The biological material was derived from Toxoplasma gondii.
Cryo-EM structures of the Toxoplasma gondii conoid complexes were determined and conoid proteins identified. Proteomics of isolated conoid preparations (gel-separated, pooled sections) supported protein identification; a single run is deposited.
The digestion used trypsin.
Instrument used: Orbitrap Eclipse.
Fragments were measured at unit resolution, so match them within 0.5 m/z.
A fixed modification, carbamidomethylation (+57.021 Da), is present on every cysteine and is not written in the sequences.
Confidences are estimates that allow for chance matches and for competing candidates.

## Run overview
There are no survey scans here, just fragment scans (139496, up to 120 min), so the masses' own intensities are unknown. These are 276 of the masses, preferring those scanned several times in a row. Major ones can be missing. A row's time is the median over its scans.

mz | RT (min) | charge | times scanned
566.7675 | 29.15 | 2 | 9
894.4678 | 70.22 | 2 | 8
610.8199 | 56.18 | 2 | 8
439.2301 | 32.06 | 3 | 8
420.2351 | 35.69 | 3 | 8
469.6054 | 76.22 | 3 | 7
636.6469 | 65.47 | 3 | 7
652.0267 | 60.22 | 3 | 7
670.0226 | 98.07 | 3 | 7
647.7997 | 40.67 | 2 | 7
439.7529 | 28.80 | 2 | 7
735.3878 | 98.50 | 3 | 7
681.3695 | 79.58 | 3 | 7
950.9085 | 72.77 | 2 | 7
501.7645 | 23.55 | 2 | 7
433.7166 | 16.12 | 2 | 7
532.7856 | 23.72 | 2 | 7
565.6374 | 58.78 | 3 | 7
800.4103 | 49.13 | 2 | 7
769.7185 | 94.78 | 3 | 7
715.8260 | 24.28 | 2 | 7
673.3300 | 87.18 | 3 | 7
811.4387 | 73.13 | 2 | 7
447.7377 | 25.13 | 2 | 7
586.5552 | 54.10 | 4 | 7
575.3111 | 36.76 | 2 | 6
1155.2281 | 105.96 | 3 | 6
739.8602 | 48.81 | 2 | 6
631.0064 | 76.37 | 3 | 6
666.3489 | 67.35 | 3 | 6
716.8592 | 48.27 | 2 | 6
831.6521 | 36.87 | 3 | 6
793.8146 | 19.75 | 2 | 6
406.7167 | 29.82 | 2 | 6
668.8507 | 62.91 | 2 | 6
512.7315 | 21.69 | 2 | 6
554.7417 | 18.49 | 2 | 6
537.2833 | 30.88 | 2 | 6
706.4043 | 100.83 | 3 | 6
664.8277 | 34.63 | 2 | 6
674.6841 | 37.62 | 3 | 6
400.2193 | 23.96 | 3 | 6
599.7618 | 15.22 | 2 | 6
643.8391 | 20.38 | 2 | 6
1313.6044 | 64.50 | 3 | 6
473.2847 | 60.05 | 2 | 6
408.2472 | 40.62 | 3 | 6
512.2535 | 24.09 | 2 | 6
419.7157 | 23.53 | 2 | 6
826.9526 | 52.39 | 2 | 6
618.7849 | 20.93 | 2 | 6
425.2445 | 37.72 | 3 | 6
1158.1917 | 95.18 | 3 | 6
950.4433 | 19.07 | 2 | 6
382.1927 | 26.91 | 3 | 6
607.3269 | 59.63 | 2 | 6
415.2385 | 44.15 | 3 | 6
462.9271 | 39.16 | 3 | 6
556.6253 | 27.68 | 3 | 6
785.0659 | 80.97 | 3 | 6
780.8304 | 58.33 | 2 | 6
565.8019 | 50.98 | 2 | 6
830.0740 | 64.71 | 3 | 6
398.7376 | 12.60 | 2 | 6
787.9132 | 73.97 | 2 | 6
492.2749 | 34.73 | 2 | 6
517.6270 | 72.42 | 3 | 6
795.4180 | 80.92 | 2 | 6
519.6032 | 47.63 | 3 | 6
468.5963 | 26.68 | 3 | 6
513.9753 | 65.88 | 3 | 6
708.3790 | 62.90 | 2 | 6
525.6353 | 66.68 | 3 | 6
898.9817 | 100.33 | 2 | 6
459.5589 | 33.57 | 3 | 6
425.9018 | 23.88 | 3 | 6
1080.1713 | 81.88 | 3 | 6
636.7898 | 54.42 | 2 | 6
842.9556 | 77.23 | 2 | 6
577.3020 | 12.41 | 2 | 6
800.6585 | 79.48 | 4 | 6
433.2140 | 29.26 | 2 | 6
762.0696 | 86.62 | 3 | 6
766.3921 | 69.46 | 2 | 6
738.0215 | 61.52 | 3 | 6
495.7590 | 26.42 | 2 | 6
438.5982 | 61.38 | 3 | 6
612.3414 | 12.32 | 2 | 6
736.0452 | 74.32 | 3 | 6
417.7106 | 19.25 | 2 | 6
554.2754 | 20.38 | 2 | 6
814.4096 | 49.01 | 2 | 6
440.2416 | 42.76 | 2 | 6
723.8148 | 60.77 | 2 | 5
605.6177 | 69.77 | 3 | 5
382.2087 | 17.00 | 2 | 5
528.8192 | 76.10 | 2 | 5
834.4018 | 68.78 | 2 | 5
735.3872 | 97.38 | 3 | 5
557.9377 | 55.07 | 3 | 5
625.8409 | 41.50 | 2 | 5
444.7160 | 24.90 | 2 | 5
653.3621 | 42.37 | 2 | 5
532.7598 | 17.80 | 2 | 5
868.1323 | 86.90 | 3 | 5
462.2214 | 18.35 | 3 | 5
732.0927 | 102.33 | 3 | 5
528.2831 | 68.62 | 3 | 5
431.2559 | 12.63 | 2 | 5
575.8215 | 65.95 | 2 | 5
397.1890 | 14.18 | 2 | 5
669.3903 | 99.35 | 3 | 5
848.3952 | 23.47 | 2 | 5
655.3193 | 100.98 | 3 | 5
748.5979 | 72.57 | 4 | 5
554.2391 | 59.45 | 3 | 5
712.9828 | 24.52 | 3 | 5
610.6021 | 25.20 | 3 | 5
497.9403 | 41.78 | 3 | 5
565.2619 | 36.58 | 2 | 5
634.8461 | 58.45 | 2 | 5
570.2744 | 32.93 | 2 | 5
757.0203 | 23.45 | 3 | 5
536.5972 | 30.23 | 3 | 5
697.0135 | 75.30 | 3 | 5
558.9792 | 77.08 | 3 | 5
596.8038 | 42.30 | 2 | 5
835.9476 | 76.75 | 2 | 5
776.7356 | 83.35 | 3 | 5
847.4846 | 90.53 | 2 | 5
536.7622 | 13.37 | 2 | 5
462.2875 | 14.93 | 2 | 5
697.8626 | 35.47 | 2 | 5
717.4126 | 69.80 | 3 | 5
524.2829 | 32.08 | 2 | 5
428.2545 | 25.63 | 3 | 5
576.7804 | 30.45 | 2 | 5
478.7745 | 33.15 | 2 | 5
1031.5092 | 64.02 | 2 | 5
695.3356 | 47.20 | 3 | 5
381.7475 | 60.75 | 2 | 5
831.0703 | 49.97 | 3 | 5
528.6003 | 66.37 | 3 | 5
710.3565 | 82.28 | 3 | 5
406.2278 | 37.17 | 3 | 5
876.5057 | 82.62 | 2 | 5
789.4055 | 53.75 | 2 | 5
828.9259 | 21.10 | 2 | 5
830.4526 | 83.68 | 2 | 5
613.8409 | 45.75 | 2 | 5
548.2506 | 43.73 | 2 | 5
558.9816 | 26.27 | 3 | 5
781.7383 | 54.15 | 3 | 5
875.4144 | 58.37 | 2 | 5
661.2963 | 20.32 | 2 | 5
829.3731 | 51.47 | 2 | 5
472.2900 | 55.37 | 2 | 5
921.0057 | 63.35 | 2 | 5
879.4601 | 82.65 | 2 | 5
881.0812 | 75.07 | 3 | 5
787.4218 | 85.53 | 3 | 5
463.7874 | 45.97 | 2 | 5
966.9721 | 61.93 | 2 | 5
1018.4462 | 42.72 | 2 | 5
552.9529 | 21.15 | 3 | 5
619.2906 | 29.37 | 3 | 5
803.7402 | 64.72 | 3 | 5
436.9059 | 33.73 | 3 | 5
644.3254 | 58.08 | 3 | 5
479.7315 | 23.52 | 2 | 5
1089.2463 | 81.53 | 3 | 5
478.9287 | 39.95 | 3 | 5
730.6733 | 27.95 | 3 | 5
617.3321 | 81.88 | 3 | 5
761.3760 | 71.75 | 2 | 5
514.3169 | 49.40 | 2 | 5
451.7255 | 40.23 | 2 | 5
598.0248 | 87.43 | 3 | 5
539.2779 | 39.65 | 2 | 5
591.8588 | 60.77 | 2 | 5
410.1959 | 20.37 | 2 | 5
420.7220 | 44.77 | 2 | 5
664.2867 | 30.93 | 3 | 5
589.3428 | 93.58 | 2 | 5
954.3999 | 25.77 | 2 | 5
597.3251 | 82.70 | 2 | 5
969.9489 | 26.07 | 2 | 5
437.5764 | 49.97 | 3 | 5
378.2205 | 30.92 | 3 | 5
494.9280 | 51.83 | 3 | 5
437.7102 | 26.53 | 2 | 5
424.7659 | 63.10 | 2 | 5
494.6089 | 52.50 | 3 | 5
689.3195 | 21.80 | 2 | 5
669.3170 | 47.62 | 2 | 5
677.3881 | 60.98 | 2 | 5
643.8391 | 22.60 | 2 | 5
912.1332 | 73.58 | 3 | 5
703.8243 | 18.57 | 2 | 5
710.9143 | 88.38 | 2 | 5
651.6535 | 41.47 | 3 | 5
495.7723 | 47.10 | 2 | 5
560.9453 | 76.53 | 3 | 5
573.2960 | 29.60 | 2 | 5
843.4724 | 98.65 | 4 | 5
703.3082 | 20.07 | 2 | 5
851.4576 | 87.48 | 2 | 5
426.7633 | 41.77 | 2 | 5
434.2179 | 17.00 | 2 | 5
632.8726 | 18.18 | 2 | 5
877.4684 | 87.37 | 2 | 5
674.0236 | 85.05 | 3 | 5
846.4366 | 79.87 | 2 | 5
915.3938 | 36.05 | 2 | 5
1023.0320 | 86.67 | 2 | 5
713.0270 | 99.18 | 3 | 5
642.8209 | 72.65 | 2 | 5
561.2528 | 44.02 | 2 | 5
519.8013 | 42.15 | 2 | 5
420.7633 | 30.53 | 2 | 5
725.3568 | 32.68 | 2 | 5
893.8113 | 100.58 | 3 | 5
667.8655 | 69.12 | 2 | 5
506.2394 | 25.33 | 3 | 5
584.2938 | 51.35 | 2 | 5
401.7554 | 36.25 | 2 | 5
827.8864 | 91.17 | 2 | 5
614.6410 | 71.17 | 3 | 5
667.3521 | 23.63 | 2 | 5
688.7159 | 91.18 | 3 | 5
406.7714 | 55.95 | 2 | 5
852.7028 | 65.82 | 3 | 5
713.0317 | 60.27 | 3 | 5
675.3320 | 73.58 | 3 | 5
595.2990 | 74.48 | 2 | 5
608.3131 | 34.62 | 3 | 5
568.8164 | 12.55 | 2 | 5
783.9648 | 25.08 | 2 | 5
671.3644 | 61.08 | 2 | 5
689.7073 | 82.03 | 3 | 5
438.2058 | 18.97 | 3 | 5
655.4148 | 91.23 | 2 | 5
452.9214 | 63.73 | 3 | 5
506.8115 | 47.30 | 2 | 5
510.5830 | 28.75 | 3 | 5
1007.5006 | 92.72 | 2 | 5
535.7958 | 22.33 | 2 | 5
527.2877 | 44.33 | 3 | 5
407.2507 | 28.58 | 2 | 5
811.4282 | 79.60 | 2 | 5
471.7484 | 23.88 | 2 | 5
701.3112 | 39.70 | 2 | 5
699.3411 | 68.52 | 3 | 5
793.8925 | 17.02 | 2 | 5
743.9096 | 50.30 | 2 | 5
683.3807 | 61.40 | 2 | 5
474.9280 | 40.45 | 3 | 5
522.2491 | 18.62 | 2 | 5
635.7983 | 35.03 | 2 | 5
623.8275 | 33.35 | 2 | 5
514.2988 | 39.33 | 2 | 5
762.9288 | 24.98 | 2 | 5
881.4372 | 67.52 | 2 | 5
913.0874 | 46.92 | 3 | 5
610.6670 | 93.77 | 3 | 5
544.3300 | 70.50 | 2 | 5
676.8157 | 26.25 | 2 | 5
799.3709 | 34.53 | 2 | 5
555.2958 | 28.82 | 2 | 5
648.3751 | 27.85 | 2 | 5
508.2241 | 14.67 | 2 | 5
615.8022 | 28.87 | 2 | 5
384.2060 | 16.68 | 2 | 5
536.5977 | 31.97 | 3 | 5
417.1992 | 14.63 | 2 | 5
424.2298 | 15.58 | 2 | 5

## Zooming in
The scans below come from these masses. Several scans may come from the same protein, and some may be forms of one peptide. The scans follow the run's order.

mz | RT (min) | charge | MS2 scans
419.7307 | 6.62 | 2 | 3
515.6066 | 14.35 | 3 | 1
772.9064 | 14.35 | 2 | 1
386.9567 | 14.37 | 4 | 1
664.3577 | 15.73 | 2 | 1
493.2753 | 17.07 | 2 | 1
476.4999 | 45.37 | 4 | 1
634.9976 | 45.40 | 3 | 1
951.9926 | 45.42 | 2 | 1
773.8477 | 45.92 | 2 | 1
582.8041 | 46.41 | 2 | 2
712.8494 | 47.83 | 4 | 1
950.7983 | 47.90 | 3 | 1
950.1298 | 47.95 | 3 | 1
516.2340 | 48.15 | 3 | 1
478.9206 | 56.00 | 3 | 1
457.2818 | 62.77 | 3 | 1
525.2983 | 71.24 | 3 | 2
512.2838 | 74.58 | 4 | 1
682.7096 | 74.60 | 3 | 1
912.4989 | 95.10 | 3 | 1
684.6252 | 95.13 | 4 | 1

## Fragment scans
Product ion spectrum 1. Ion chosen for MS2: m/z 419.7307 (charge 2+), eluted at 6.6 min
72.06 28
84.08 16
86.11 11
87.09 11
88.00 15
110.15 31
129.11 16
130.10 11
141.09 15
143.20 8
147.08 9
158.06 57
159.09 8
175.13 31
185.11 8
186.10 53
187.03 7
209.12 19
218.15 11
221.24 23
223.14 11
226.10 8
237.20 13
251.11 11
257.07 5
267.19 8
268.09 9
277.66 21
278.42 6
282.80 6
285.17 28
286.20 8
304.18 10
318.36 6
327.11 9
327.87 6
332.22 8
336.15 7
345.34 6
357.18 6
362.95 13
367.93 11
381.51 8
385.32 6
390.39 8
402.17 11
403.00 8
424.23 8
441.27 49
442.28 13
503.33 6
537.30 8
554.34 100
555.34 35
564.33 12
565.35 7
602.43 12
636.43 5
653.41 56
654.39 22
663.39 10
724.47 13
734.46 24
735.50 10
Candidate peptides:
- NAVLHER (99%)
Peak identities:
immonium V 72.06
immonium L/I 86.11
a1+ 87.09
immonium H 110.15
a2+ 158.06
y1+ 175.13
b2+ 186.10
a3+ 257.07
b3-H2O+ 267.19
y4++ 277.66
b3+ 285.17
y2+ 304.18
y5-H2O++ 318.36
y6++ 362.95
y3-NH3+ 424.23
y3+ 441.27
y3+ M+1 442.28
y4-NH3+ 537.30
y4+ 554.34
y4+ M+1 555.34
y5+ 653.41
y5+ M+1 654.39
y6+ 724.47

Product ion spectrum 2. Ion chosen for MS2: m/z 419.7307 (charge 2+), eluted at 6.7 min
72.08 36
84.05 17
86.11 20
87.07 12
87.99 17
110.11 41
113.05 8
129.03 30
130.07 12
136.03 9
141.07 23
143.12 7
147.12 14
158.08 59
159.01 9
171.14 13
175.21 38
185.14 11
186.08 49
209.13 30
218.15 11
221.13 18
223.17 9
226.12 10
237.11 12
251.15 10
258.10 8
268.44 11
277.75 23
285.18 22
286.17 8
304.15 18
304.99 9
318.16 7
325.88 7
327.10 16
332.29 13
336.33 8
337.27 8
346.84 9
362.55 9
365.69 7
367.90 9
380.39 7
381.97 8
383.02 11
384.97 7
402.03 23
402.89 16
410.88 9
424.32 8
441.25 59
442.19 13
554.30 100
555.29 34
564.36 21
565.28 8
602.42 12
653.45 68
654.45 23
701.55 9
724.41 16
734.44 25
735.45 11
Same precursor as scan 1 and at about the same time. The peaks in common include that scan's b3+, y1+, y2+, y3+, y4+, y4++, y5+ and y6+.
Candidate peptides:
- NAVLHER (99%)
Peak identities:
immonium V 72.08
immonium L/I 86.11
immonium H 110.11
a2+ 158.08
y1+ 175.21
b2+ 186.08
y4++ 277.75
b3+ 285.18
y2+ 304.15
y5-H2O++ 318.16
b4-H2O+ 380.39
parent-H2O++ 410.88
y3-NH3+ 424.32
y3+ 441.25
y3+ M+1 442.19
y4+ 554.30
y4+ M+1 555.29
y5+ 653.45
y5+ M+1 654.45
y6+ 724.41

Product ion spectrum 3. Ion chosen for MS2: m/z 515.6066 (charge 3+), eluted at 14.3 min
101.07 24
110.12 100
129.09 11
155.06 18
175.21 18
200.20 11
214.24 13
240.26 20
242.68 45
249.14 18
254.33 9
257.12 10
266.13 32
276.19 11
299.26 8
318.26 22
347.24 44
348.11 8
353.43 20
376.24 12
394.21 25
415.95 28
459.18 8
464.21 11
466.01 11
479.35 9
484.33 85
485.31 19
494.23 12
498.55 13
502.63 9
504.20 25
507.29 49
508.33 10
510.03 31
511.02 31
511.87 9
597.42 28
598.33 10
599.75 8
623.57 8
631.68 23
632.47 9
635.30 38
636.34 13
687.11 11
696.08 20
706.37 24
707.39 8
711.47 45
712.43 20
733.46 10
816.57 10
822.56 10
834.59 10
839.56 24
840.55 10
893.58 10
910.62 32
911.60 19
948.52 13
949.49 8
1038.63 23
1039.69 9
Candidate peptides:
- HQQIQAQNLHATR (99%)
Peak identities:
immonium H 110.12
y1+ 175.21
y4++ 242.68
b2-NH3+ 249.14
b4++ 254.33
b2+ 266.13
y2+ 276.19
y5++ 299.26
b5++ 318.26
y3+ 347.24
b3-H2O+ 376.24
b3+ 394.21
b8-H2O++ 466.01
a4+ 479.35
y4+ 484.33
y4+ M+1 485.31
b4+ 507.29
b4+ M+1 508.33
parent-H2O+++ 510.03
y5+ 597.42
y5+ M+1 598.33
b10++ 599.75
b5+ or b11++ 635.30
b6+ 706.37
b6+ M+1 707.39
y6+ 711.47
y6+ M+1 712.43
b7+ 834.59
y7+ 839.56
y7+ M+1 840.55
y8+ 910.62
y8+ M+1 911.60
b8+ 948.52
b8+ M+1 949.49
y9+ 1038.63
y9+ M+1 1039.69

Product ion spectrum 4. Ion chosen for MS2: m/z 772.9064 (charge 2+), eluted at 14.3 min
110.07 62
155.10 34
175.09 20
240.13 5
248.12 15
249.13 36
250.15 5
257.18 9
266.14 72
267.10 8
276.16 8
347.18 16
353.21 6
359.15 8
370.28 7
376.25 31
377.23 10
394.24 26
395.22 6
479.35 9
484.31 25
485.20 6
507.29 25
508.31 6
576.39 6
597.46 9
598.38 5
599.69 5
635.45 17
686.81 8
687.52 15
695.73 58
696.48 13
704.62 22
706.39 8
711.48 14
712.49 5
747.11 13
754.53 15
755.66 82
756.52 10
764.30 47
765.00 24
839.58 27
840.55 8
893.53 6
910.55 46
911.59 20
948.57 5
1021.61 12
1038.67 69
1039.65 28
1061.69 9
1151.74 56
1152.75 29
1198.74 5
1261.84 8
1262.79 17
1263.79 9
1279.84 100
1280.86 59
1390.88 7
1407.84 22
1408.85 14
The same neutral mass as scan 3, at another charge and at about the same time. Shared peaks include that scan's y2+, y3+, y4+, y5+, y6+, y7+, y8+ and y9+.
Candidate peptides:
- HQQIQAQNLHATR (99%)
Peak identities:
y1+ 175.09
b2-H2O+ 248.12
b2-NH3+ 249.13
b2+ 266.14
y2+ 276.16
y3+ 347.18
b3-H2O+ 376.25
b3+ 394.24
b3+ M+1 395.22
a4+ 479.35
y4+ 484.31
y4+ M+1 485.20
b4+ 507.29
b4+ M+1 508.31
y10++ 576.39
y5+ 597.46
b5+ 635.45
y12++ 704.62
b6+ 706.39
y6+ 711.48
y6+ M+1 712.49
parent-H2O++ 764.30
y7+ 839.58
y7+ M+1 840.55
y8-NH3+ 893.53
y8+ 910.55
y8+ M+1 911.59
b8+ 948.57
y9-NH3+ 1021.61
y9+ 1038.67
y9+ M+1 1039.65
b9+ 1061.69
y10+ 1151.74
y10+ M+1 1152.75
b10+ 1198.74
y11-H2O+ 1261.84
y11-NH3+ 1262.79
y11-NH3+ M+1 1263.79
y11+ 1279.84
y11+ M+1 1280.86
y12-NH3+ 1390.88
y12+ 1407.84
y12+ M+1 1408.85

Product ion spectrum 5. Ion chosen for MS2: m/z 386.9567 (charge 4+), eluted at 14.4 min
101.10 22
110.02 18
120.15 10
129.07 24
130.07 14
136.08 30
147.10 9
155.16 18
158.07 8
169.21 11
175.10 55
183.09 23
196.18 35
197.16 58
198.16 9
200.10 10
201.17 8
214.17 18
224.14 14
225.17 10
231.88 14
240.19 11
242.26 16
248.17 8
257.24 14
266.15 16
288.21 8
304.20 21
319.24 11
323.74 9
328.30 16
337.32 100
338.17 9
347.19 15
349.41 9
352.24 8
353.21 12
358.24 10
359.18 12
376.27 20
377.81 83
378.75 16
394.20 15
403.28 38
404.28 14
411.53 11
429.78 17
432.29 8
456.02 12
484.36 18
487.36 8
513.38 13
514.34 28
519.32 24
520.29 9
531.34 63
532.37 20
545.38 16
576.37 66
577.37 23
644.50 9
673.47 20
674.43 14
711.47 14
The same neutral mass as scan 3, at another charge and at about the same time. Recurring here: scan 3's b2+, b3+, y1+, y3+, y4+ and y6+.
Candidate peptides:
- HQQIQAQNLHATR (99%)
Peak identities:
y1+ 175.10
b2-H2O+ 248.17
b2+ 266.15
y3+ 347.19
b3+ 394.20
y8++ 456.02
y4+ 484.36
b9++ 531.34
y10++ 576.37
y6+ 711.47

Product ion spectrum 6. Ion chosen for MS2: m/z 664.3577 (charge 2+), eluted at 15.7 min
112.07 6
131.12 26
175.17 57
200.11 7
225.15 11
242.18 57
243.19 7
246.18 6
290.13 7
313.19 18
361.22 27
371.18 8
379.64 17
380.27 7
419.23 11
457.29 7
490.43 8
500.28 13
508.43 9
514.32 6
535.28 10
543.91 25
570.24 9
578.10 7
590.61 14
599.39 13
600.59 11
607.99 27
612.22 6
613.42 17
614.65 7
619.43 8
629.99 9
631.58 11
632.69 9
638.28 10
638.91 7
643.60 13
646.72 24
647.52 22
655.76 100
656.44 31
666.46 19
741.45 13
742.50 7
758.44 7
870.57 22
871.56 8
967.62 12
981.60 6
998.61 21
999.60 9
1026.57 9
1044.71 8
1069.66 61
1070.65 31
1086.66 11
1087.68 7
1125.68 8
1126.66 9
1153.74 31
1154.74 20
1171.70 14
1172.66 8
Candidate peptides:
- LQAQEQLRGER (99%)
Peak identities:
y1+ 175.17
b2-NH3+ 225.15
b2+ 242.18
b3+ 313.19
y3+ 361.22
y4-NH3+ 500.28
y8++ 508.43
y9++ 543.91
b5+ 570.24
y10++ 607.99
y5-NH3+ 613.42
parent-H2O++ 655.76
y6-NH3+ 741.45
y6-NH3+ M+1 742.50
y6+ 758.44
b8+ 967.62
y9+ 1086.66
y9+ M+1 1087.68
a10+ 1125.68
b10+ 1153.74
b10+ M+1 1154.74

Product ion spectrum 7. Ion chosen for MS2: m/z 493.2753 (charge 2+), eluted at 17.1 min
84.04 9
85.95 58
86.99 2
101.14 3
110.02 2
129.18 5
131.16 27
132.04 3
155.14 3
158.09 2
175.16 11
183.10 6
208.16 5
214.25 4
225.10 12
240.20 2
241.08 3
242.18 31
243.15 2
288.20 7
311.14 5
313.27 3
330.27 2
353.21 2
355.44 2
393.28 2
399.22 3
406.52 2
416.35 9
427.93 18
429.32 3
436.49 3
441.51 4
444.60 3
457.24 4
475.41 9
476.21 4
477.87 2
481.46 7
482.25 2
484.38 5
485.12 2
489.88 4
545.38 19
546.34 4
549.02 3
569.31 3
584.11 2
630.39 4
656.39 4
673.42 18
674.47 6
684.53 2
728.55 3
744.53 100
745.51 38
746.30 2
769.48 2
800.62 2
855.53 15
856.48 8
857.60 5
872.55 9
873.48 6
Against scan 6, this peptide measures about 342.16 Da lighter. The peaks in common include scan 6's b2+, b3+ and y1+. Shifted by that mass: scan 6's y6+ to 416.35 (y3+ here), y9+ to 744.53 (y6+ here).
Candidate peptides:
- LQAQEQLR (99%)
Peak identities:
y1+ 175.16
a2+ 214.25
b2-NH3+ 225.10
b2+ 242.18
y2+ 288.20
b3+ 313.27
y3+ 416.35
y7-H2O++ 427.93
parent-H2O++ 484.38
y4+ 545.38
y4+ M+1 546.34
y5-NH3+ 656.39
y5+ 673.42
y5+ M+1 674.47
y6+ 744.53
y6+ M+1 745.51
y7-NH3+ 855.53
y7-NH3+ M+1 856.48
y7+ 872.55
y7+ M+1 873.48

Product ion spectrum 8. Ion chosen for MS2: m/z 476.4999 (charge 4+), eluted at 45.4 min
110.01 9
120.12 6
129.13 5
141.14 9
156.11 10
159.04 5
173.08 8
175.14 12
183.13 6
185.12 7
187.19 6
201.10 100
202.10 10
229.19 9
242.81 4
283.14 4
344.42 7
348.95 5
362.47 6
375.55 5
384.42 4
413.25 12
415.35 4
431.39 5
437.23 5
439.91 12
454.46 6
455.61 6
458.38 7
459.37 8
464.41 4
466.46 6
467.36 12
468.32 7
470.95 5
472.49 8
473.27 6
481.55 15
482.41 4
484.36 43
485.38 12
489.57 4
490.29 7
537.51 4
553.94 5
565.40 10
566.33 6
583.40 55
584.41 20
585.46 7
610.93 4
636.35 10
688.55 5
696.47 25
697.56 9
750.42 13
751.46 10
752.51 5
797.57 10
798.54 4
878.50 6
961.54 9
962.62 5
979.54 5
Candidate peptides:
- DIDALHQANQTLVATHR (99%)
Peak identities:
immonium H 110.01
y1+ 175.14
a2+ 201.10
b2+ 229.19
y4++ 242.81
y3+ 413.25
b4+ 415.35
y12+++ 459.37
y4-NH3+ 467.36
y4+ 484.36
y4+ M+1 485.38
b10++ 553.94
y5-H2O+ 565.40
y5+ 583.40
y5+ M+1 584.41
y12++ 688.55
y6+ 696.47
y6+ M+1 697.56
y7+ 797.57
y7+ M+1 798.54
b9-NH3+ 961.54
b9-NH3+ M+1 962.62

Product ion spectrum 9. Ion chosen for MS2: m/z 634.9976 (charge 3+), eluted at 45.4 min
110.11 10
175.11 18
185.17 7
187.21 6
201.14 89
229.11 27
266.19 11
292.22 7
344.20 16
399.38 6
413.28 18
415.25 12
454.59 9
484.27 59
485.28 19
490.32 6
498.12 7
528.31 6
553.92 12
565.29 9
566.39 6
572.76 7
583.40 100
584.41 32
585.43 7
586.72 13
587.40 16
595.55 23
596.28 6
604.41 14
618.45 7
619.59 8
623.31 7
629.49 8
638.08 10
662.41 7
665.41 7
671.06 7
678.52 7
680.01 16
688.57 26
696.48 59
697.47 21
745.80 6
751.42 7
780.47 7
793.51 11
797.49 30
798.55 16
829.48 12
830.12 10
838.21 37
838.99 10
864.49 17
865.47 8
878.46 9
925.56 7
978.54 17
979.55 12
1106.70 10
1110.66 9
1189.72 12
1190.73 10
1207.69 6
Same neutral mass as scan 8, at another charge and at about the same time. Shared peaks include that scan's b10++, y1+, y3+, y4+, y5+, y6+, y7+ and y12++.
Candidate peptides:
- DIDALHQANQTLVATHR (99%)
Peak identities:
immonium H 110.11
y1+ 175.11
a2+ 201.14
b2+ 229.11
y5++ 292.22
b3+ 344.20
y7++ 399.38
y3+ 413.28
b4+ 415.25
y4+ 484.27
y4+ M+1 485.28
b5+ 528.31
b10++ 553.92
y5-H2O+ 565.29
y5+ 583.40
y5+ M+1 584.41
b11-H2O++ 595.55
b11++ 604.41
b6+ 665.41
y6-H2O+ 678.52
y12++ 688.57
y6+ 696.48
y6+ M+1 697.47
b14++ 745.80
b7+ 793.51
y7+ 797.49
y7+ M+1 798.55
y15++ 838.21
b8+ 864.49
b8+ M+1 865.47
y8+ 925.56
b9+ 978.54
b9+ M+1 979.55
b10+ 1106.70
y10+ 1110.66
b11+ 1207.69

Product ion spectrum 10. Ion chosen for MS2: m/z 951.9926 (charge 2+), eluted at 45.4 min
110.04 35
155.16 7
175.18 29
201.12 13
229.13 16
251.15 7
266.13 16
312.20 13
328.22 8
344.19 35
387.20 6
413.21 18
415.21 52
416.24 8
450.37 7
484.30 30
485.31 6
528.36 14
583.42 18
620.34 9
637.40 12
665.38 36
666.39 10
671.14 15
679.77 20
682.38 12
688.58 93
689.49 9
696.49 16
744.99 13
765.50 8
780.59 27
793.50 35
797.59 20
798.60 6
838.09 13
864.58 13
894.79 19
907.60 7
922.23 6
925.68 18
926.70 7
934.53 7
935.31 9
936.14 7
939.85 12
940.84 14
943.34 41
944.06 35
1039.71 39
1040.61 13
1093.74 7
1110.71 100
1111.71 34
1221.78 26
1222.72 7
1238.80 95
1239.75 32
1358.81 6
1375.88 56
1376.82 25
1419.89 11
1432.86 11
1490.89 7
Same neutral mass as scan 8, in a different charge state and at about the same time. Recurring here: scan 8's b4+, y1+, y3+, y4+, y5+, y6+, y7+ and y12++.
Candidate peptides:
- DIDALHQANQTLVATHR (99%)
Peak identities:
immonium H 110.04
y1+ 175.18
a2+ 201.12
b2+ 229.13
y2+ 312.20
b3+ 344.19
a4+ 387.20
y3+ 413.21
b4+ 415.21
b4+ M+1 416.24
y4+ 484.30
y4+ M+1 485.31
b5+ 528.36
y5+ 583.42
a6+ 637.40
b6+ 665.38
b6+ M+1 666.39
y12++ 688.58
y6+ 696.49
y13++ 744.99
a7+ 765.50
y14++ or y7-NH3+ 780.59
b7+ 793.50
y7+ 797.59
y7+ M+1 798.60
y15++ 838.09
b8+ 864.58
y16++ 894.79
y8-H2O+ 907.60
y8+ 925.68
y8+ M+1 926.70
parent-H2O++ 943.34
y9+ 1039.71
y9+ M+1 1040.61
y10-NH3+ 1093.74
y10+ 1110.71
y10+ M+1 1111.71
y11-NH3+ 1221.78
y11-NH3+ M+1 1222.72
y11+ 1238.80
y11+ M+1 1239.75
y12-NH3+ 1358.81
y12+ 1375.88
y12+ M+1 1376.82
b13+ 1419.89
b14+ 1490.89

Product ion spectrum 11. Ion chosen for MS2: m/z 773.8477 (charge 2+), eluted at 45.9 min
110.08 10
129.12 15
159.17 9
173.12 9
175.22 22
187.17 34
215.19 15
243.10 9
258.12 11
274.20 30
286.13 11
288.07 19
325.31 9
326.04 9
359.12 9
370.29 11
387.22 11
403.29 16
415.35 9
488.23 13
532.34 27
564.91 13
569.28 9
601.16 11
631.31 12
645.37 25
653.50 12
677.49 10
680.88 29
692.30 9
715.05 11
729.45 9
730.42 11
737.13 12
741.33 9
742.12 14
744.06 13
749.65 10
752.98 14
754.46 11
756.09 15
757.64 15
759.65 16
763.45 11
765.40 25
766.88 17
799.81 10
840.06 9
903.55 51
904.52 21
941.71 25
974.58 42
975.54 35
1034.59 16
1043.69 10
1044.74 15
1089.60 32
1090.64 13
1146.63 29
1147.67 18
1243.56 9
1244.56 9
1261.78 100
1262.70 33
Candidate peptides:
- ADVDGDAEEIEEVR (99%)
Peak identities:
a2+ 159.17
y1+ 175.22
b2+ 187.17
y2+ 274.20
b3+ 286.13
y3+ 403.29
y4+ 532.34
y5+ 645.37
y12++ 680.88
y7+ 903.55
y7+ M+1 904.52
y8+ 974.58
y9+ 1089.60
y9+ M+1 1090.64
y10+ 1146.63
y10+ M+1 1147.67
y11+ 1261.78
y11+ M+1 1262.70

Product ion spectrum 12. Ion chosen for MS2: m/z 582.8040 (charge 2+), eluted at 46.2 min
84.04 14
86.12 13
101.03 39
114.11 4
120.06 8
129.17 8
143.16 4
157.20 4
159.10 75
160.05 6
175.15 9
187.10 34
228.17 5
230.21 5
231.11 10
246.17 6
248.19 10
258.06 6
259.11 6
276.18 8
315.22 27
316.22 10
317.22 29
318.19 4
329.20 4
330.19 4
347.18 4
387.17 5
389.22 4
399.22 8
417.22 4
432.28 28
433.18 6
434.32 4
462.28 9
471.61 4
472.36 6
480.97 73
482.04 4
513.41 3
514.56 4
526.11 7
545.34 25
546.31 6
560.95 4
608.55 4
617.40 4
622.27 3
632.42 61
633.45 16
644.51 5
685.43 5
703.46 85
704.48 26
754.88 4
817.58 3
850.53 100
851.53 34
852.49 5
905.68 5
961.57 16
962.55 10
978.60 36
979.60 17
Candidate peptides:
- SVQFASLDAAR (99%)
Peak identities:
immonium L/I 86.12
immonium F 120.06
y1-H2O+ 157.20
a2+ 159.10
y1+ 175.15
b2+ 187.10
y2-H2O+ 228.17
y2+ 246.17
b3+ 315.22
y3+ 317.22
y4+ 432.28
y4+ M+1 433.18
b4+ 462.28
y9-H2O++ 480.97
y5+ 545.34
y5+ M+1 546.31
y6+ 632.42
y6+ M+1 633.45
y7-H2O+ 685.43
y7+ 703.46
y7+ M+1 704.48
y8+ 850.53
y8+ M+1 851.53
y9-NH3+ 961.57
y9-NH3+ M+1 962.55
y9+ 978.60
y9+ M+1 979.60

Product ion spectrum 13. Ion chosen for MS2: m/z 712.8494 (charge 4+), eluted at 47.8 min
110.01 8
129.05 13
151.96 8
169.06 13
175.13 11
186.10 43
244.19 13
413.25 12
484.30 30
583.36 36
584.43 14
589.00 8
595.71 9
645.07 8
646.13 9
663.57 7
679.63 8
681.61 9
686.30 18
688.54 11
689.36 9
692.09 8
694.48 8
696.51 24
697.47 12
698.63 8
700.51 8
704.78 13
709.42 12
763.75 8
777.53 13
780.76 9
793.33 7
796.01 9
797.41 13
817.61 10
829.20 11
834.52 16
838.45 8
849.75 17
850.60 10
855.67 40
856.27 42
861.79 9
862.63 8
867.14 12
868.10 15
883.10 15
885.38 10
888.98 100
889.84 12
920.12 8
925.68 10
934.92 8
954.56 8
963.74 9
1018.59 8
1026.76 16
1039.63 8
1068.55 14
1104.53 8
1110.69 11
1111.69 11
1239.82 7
Compared with scan 9, this peptide measures about 945.40 Da heavier. Shared peaks include that scan's y3+, y4+, y5+, y6+, y7+, y8+, y10+ and y12++. Shifted by that mass, divided by the ion's charge: that scan's b10++ to 1026.76 (b18++ here).
Candidate peptides:
- GQVDDM(ox)QRDIDALHQANQTLVATHR (99%)
Peak identities:
immonium H 110.01
b2-NH3+ 169.06
y1+ 175.13
b2+ 186.10
y3+ 413.25
y4+ 484.30
y5+ 583.36
y5+ M+1 584.43
y12++ 688.54
y6+ 696.51
y6+ M+1 697.47
y14++ 780.76
y7+ 797.41
y22+++ 855.67
y8+ 925.68
b18++ 1026.76
y9+ 1039.63
y10+ 1110.69

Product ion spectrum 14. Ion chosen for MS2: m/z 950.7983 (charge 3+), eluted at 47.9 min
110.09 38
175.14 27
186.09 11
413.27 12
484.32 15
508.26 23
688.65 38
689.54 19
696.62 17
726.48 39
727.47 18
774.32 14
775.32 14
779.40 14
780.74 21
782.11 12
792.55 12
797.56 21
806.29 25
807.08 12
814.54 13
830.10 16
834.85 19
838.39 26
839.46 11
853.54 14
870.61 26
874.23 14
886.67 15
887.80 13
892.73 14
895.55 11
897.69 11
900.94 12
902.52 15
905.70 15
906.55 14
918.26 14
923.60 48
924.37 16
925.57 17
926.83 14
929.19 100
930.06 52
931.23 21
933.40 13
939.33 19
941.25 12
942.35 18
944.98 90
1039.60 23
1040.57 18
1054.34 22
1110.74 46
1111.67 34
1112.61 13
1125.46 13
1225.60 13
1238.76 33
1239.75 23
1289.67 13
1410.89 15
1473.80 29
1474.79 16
Candidate peptides:
- GQVDDM(ox)QRDIDALHQANQTLVATHR with an M+2 precursor (80%)
- GQVDDM(ox)QRDIDALHQAN(deam)QTLVATHR with an M+1 precursor (10%)
- GQVDDM(ox)QRDIDALHQ(deam)ANQTLVATHR with an M+1 precursor (10%)
Peak identities, assuming the first:
immonium H 110.09
y1+ 175.14
b2+ 186.09
y3+ 413.27
y4+ 484.32
y12++ 688.65
y6+ 696.62
y14++ 780.74
y7+ 797.56
b14++ 806.29
y15++ 838.39
b16++ 905.70
y8+ 925.57
y9+ 1039.60
y9+ M+1 1040.57
y10+ 1110.74
y10+ M+1 1111.67
y21++ 1225.60
y11+ 1238.76
y11+ M+1 1239.75
b11+ 1289.67
b13+ 1473.80
b13+ M+1 1474.79

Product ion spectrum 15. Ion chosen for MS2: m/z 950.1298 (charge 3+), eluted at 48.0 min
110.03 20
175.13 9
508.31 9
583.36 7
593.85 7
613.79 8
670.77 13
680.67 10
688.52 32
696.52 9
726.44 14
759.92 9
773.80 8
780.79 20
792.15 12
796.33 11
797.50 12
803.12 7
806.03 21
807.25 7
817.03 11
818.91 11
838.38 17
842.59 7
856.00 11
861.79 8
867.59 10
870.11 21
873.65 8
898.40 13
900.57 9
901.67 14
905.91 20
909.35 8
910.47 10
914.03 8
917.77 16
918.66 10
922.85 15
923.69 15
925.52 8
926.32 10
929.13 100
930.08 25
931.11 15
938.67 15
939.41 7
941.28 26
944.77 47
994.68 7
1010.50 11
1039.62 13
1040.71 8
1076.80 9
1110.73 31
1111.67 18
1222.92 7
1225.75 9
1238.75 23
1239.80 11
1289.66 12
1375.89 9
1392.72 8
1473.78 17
The same neutral mass as scan 13, in a different charge state and at about the same time. The peaks in common include scan 13's y5+, y6+, y7+, y8+, y9+, y10+, y12++ and y14++.
Candidate peptides:
- GQVDDM(ox)QRDIDALHQANQTLVATHR (99%)
Peak identities:
immonium H 110.03
y1+ 175.13
y5+ 583.36
y12++ 688.52
y6+ 696.52
y14++ 780.79
y7+ 797.50
b14++ 806.03
y15++ 838.38
b15++ 870.11
b16++ 905.91
y8+ 925.52
y9+ 1039.62
y9+ M+1 1040.71
y10+ 1110.73
y10+ M+1 1111.67
y11+ 1238.75
y11+ M+1 1239.80
b11+ 1289.66
y12+ 1375.89
b13+ 1473.78

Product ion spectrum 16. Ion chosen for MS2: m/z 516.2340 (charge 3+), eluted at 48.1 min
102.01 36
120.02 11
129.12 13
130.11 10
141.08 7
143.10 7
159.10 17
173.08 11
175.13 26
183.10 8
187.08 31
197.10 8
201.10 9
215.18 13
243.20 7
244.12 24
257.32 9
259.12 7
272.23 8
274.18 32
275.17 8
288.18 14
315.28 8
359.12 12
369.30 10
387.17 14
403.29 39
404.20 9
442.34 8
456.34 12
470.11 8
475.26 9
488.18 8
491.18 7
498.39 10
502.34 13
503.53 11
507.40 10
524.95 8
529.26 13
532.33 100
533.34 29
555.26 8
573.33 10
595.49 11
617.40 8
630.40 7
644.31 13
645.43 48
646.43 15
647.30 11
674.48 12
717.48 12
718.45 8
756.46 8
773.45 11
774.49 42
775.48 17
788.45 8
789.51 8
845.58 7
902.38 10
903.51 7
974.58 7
The same neutral mass as scan 11, at another charge, but 2 min later. The peaks in common include scan 11's b2+, y1+, y2+, y3+, y4+, y5+ and y8+.
Candidate peptides:
- ADVDGDAEEIEEVR (99%)
Peak identities:
a2+ 159.10
y1+ 175.13
b2+ 187.08
y2+ 274.18
b8++ 387.17
y3+ 403.29
y3+ M+1 404.20
y4+ 532.33
y4+ M+1 533.34
b6-H2O+ 555.26
b7+ 644.31
y5+ 645.43
y5+ M+1 646.43
y6-H2O+ 756.46
b8+ 773.45
y6+ 774.49
y6+ M+1 775.48
b9+ 902.38
y8+ 974.58

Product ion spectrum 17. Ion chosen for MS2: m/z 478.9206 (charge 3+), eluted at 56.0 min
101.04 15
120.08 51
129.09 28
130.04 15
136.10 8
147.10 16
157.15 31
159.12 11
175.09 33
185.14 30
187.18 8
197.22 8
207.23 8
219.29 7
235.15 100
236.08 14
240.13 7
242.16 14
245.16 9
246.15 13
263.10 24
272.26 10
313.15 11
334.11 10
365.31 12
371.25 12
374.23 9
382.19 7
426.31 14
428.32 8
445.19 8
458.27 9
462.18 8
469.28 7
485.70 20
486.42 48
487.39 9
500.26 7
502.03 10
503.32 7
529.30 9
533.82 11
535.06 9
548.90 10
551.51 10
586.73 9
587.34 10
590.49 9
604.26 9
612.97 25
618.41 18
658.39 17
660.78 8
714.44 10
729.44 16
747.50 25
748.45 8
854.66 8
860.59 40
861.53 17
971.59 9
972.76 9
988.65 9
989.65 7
Candidate peptides:
- DFALQLEDEKVK (99%)
Peak identities:
immonium F 120.08
y1-H2O+ 129.09
y1+ 147.10
a2+ 235.15
b2-H2O+ 245.16
y2+ 246.15
b2+ 263.10
b3+ 334.11
y3+ or y6++ 374.23
y4+ 503.32
y9++ 551.51
y5+ 618.41
y6-H2O+ 729.44
y6+ 747.50
y6+ M+1 748.45
y7+ 860.59
y7+ M+1 861.53
y8+ 988.65

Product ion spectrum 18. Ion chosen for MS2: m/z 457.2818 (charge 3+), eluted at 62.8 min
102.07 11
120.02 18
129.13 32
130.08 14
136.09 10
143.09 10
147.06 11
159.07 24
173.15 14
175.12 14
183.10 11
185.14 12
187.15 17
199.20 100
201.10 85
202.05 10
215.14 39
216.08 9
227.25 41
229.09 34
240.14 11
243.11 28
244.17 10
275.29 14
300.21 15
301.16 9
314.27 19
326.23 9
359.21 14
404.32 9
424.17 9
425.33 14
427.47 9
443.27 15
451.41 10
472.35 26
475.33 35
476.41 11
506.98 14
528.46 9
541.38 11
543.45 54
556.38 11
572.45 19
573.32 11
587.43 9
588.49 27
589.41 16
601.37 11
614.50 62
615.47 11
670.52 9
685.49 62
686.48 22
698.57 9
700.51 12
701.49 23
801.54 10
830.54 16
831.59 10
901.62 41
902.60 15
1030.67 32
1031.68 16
Candidate peptides:
- ILLEAELLAEKK (99%)
Peak identities:
y1-H2O+ 129.13
y1+ 147.06
a2+ 199.20
b2+ 227.25
y2+ 275.29
b6-H2O++ 326.23
y3+ 404.32
y4+ 475.33
y4+ M+1 476.41
y10++ 572.45
y5+ 588.49
y6+ 701.49
y7+ 830.54
y7+ M+1 831.59
y8+ 901.62
y8+ M+1 902.60
y9+ 1030.67
y9+ M+1 1031.68

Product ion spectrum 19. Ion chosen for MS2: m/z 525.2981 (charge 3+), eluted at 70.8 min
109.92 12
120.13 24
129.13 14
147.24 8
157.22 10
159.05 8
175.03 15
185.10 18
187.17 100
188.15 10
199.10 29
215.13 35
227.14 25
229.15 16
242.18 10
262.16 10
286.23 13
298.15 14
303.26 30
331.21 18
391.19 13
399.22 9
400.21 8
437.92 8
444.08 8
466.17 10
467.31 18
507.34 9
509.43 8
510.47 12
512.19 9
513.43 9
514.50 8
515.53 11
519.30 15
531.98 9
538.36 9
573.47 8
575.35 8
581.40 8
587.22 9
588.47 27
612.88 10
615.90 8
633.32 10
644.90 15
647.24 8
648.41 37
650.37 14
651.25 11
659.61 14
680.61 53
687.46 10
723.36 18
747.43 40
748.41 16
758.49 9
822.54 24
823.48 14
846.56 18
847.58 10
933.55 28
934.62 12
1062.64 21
Candidate peptides:
- TLALLESVVETDKR (99%)
Peak identities:
y1+ 175.03
a2+ 187.17
b2+ 215.13
b3+ 286.23
y2+ 303.26
b4+ 399.22
y8++ 467.31
y4+ 519.30
y9++ 531.98
y10++ 588.47
y11++ 644.90
y5+ 648.41
y12++ 680.61
y6+ 747.43
y6+ M+1 748.41
y7+ 846.56
y7+ M+1 847.58
y8+ 933.55
y8+ M+1 934.62
y9+ 1062.64

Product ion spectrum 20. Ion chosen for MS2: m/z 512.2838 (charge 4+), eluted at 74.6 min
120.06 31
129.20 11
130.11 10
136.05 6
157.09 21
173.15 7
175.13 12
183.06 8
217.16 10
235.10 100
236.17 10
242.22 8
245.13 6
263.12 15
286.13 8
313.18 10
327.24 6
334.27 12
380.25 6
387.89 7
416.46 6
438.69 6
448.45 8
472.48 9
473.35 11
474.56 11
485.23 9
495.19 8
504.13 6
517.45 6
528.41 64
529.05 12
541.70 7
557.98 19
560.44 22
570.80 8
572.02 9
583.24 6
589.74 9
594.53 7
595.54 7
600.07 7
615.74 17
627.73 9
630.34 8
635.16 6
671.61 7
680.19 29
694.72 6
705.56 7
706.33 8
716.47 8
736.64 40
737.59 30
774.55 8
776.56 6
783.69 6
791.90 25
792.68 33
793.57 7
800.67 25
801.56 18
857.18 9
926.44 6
Compared with scan 17, this peptide measures about 611.37 Da heavier. Recurring here: scan 17's b2+ and b3+. Moved by the same mass, divided by the ion's charge: that scan's y9++ to 857.18 (y14++ here).
Candidate peptides:
- DFALQLEDEKVKLEQLK (99%)
Peak identities:
immonium F 120.06
y1-H2O+ 129.20
a2+ 235.10
y2-H2O+ 242.22
b2-H2O+ 245.13
b2+ 263.12
b3+ 334.27
y4+ 517.45
y9++ 557.98
y14+++ 572.02
y10++ 615.74
y5+ 630.34
y11++ 680.19
y12++ 736.64
y13++ 800.67
y14++ 857.18

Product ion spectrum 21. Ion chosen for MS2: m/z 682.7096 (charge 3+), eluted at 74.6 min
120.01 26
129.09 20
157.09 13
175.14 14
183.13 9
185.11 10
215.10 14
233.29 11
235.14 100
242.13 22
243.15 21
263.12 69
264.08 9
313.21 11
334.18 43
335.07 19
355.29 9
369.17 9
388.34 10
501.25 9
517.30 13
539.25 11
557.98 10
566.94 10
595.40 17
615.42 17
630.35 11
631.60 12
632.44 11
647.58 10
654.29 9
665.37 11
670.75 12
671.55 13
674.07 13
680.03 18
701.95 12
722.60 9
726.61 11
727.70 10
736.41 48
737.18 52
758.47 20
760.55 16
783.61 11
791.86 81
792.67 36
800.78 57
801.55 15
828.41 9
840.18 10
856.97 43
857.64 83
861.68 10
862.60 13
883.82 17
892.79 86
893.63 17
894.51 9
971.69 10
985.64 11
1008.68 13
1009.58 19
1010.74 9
The same neutral mass as scan 20, at another charge and at about the same time. The peaks in common include scan 20's y4+, y5+, y9++, y10++, y11++, y12++, y13++ and y14++.
Candidate peptides:
- DFALQLEDEKVKLEQLK (99%)
Peak identities:
immonium F 120.01
y1-H2O+ 129.09
a2+ 235.14
y2-H2O+ 242.13
b2+ 263.12
b3+ 334.18
y3+ 388.34
y4+ 517.30
y9++ 557.98
b10++ or y15+++ 595.40
y10++ 615.42
y5+ 630.35
y11++ 680.03
y12++ 736.41
y6+ 758.47
y13++ 800.78
y14++ 856.97
y7+ 857.64
y15++ 892.79
y8+ 985.64

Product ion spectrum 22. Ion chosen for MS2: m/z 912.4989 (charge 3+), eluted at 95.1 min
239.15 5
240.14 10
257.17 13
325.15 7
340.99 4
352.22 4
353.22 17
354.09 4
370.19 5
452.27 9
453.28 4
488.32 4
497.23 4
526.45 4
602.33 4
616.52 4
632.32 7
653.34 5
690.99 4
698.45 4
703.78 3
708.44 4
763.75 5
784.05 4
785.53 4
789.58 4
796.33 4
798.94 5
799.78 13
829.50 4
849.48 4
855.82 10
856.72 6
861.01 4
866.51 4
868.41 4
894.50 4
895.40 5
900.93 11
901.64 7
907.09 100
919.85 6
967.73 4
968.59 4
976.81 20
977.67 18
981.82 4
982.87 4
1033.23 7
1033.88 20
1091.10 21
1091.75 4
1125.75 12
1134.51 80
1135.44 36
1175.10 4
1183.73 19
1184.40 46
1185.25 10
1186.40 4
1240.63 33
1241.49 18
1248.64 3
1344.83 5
Candidate peptides:
- QQIVSDLNQLAQQTVLELQRPSAR (90%)
Peak identities:
b2-H2O+ 239.15
b2-NH3+ 240.14
b2+ 257.17
b3-H2O+ 352.22
b3-NH3+ 353.22
b3-NH3+ M+1 354.09
b3+ 370.19
b4-NH3+ 452.27
b6-H2O+ 653.34
y14++ 798.94
y15++ 855.82
y17++ 976.81
y18++ 1033.23
y20++ 1134.51
y21++ 1183.73
y22++ 1240.63

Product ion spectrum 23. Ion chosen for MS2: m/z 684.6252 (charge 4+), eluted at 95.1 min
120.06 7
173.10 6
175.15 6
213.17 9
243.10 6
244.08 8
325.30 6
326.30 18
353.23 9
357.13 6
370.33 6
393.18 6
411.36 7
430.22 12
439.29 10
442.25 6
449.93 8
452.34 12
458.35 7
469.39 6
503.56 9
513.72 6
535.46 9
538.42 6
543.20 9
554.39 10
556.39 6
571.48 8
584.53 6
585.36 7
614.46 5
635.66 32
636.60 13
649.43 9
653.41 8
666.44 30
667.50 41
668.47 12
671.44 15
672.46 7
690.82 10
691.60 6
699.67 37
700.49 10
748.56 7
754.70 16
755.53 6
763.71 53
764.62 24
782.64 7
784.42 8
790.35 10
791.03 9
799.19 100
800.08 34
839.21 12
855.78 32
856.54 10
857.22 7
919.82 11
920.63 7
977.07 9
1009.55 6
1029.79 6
The same neutral mass as scan 22, in a different charge state and at about the same time. Shared peaks include that scan's b3+, y14++ and y15++.
Candidate peptides:
- QQIVSDLNQLAQQTVLELQRPSAR (99%)
Peak identities:
y1+ 175.15
b3-NH3+ 353.23
b3+ 370.33
y4+ 430.22
b4-NH3+ 452.34
b4+ 469.39
y9++ 535.46
b5-H2O+ 538.42
b5+ 556.39
y11++ 635.66
b6-H2O+ 653.41
b6+ 671.44
b6+ M+1 672.46
y12++ 699.67
y13++ 763.71
y14++ 799.19
y15++ 855.78
y16++ 919.82
b9-NH3+ 1009.55

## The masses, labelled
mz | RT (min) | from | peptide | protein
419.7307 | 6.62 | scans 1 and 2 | NAVLHER | EF hand domain-containing protein (S8GFP6)
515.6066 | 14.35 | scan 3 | HQQIQAQNLHATR | EF hand domain-containing protein (S8GFP6)
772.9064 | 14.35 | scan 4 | HQQIQAQNLHATR | EF hand domain-containing protein (S8GFP6)
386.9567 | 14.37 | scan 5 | HQQIQAQNLHATR | EF hand domain-containing protein (S8GFP6)
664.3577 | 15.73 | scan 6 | LQAQEQLRGER | EF hand domain-containing protein (S8GFP6)
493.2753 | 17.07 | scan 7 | LQAQEQLR | EF hand domain-containing protein (S8GFP6)
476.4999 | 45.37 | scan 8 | DIDALHQANQTLVATHR | EF hand domain-containing protein (S8GFP6)
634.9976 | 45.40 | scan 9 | DIDALHQANQTLVATHR | EF hand domain-containing protein (S8GFP6)
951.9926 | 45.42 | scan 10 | DIDALHQANQTLVATHR | EF hand domain-containing protein (S8GFP6)
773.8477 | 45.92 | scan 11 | ADVDGDAEEIEEVR | EF hand domain-containing protein (S8GFP6)
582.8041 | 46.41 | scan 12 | SVQFASLDAAR | EF hand domain-containing protein (S8GFP6)
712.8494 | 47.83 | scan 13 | GQVDDM(ox)QRDIDALHQANQTLVATHR | EF hand domain-containing protein (S8GFP6)
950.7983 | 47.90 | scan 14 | GQVDDM(ox)QRDIDALHQANQTLVATHR with an M+2 precursor (uncertain) | EF hand domain-containing protein (S8GFP6)
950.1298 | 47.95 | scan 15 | GQVDDM(ox)QRDIDALHQANQTLVATHR | EF hand domain-containing protein (S8GFP6)
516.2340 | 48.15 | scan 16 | ADVDGDAEEIEEVR | EF hand domain-containing protein (S8GFP6)
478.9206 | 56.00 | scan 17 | DFALQLEDEKVK | EF hand domain-containing protein (S8GFP6)
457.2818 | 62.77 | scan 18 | ILLEAELLAEKK | EF hand domain-containing protein (S8GFP6)
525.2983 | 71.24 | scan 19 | TLALLESVVETDKR | EF hand domain-containing protein (S8GFP6)
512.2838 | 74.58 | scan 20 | DFALQLEDEKVKLEQLK | EF hand domain-containing protein (S8GFP6)
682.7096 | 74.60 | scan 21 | DFALQLEDEKVKLEQLK | EF hand domain-containing protein (S8GFP6)
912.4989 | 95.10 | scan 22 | QQIVSDLNQLAQQTVLELQRPSAR | EF hand domain-containing protein (S8GFP6)
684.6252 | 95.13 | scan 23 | QQIVSDLNQLAQQTVLELQRPSAR | EF hand domain-containing protein (S8GFP6)

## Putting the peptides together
- Scans 1, 2, 3, 4, 5, 6, 7, 8, 9, 10, 11, 12, 13, 14, 15, 16, 17, 18, 19, 20, 21, 22 and 23: 13 peptides of EF hand domain-containing protein (TGME49_227800, S8GFP6). These scans cover residues 653-666, 673-686, 690-701, 712-728, 757-805, 836-842, 851-861 and 879-902 of its 1280 residues.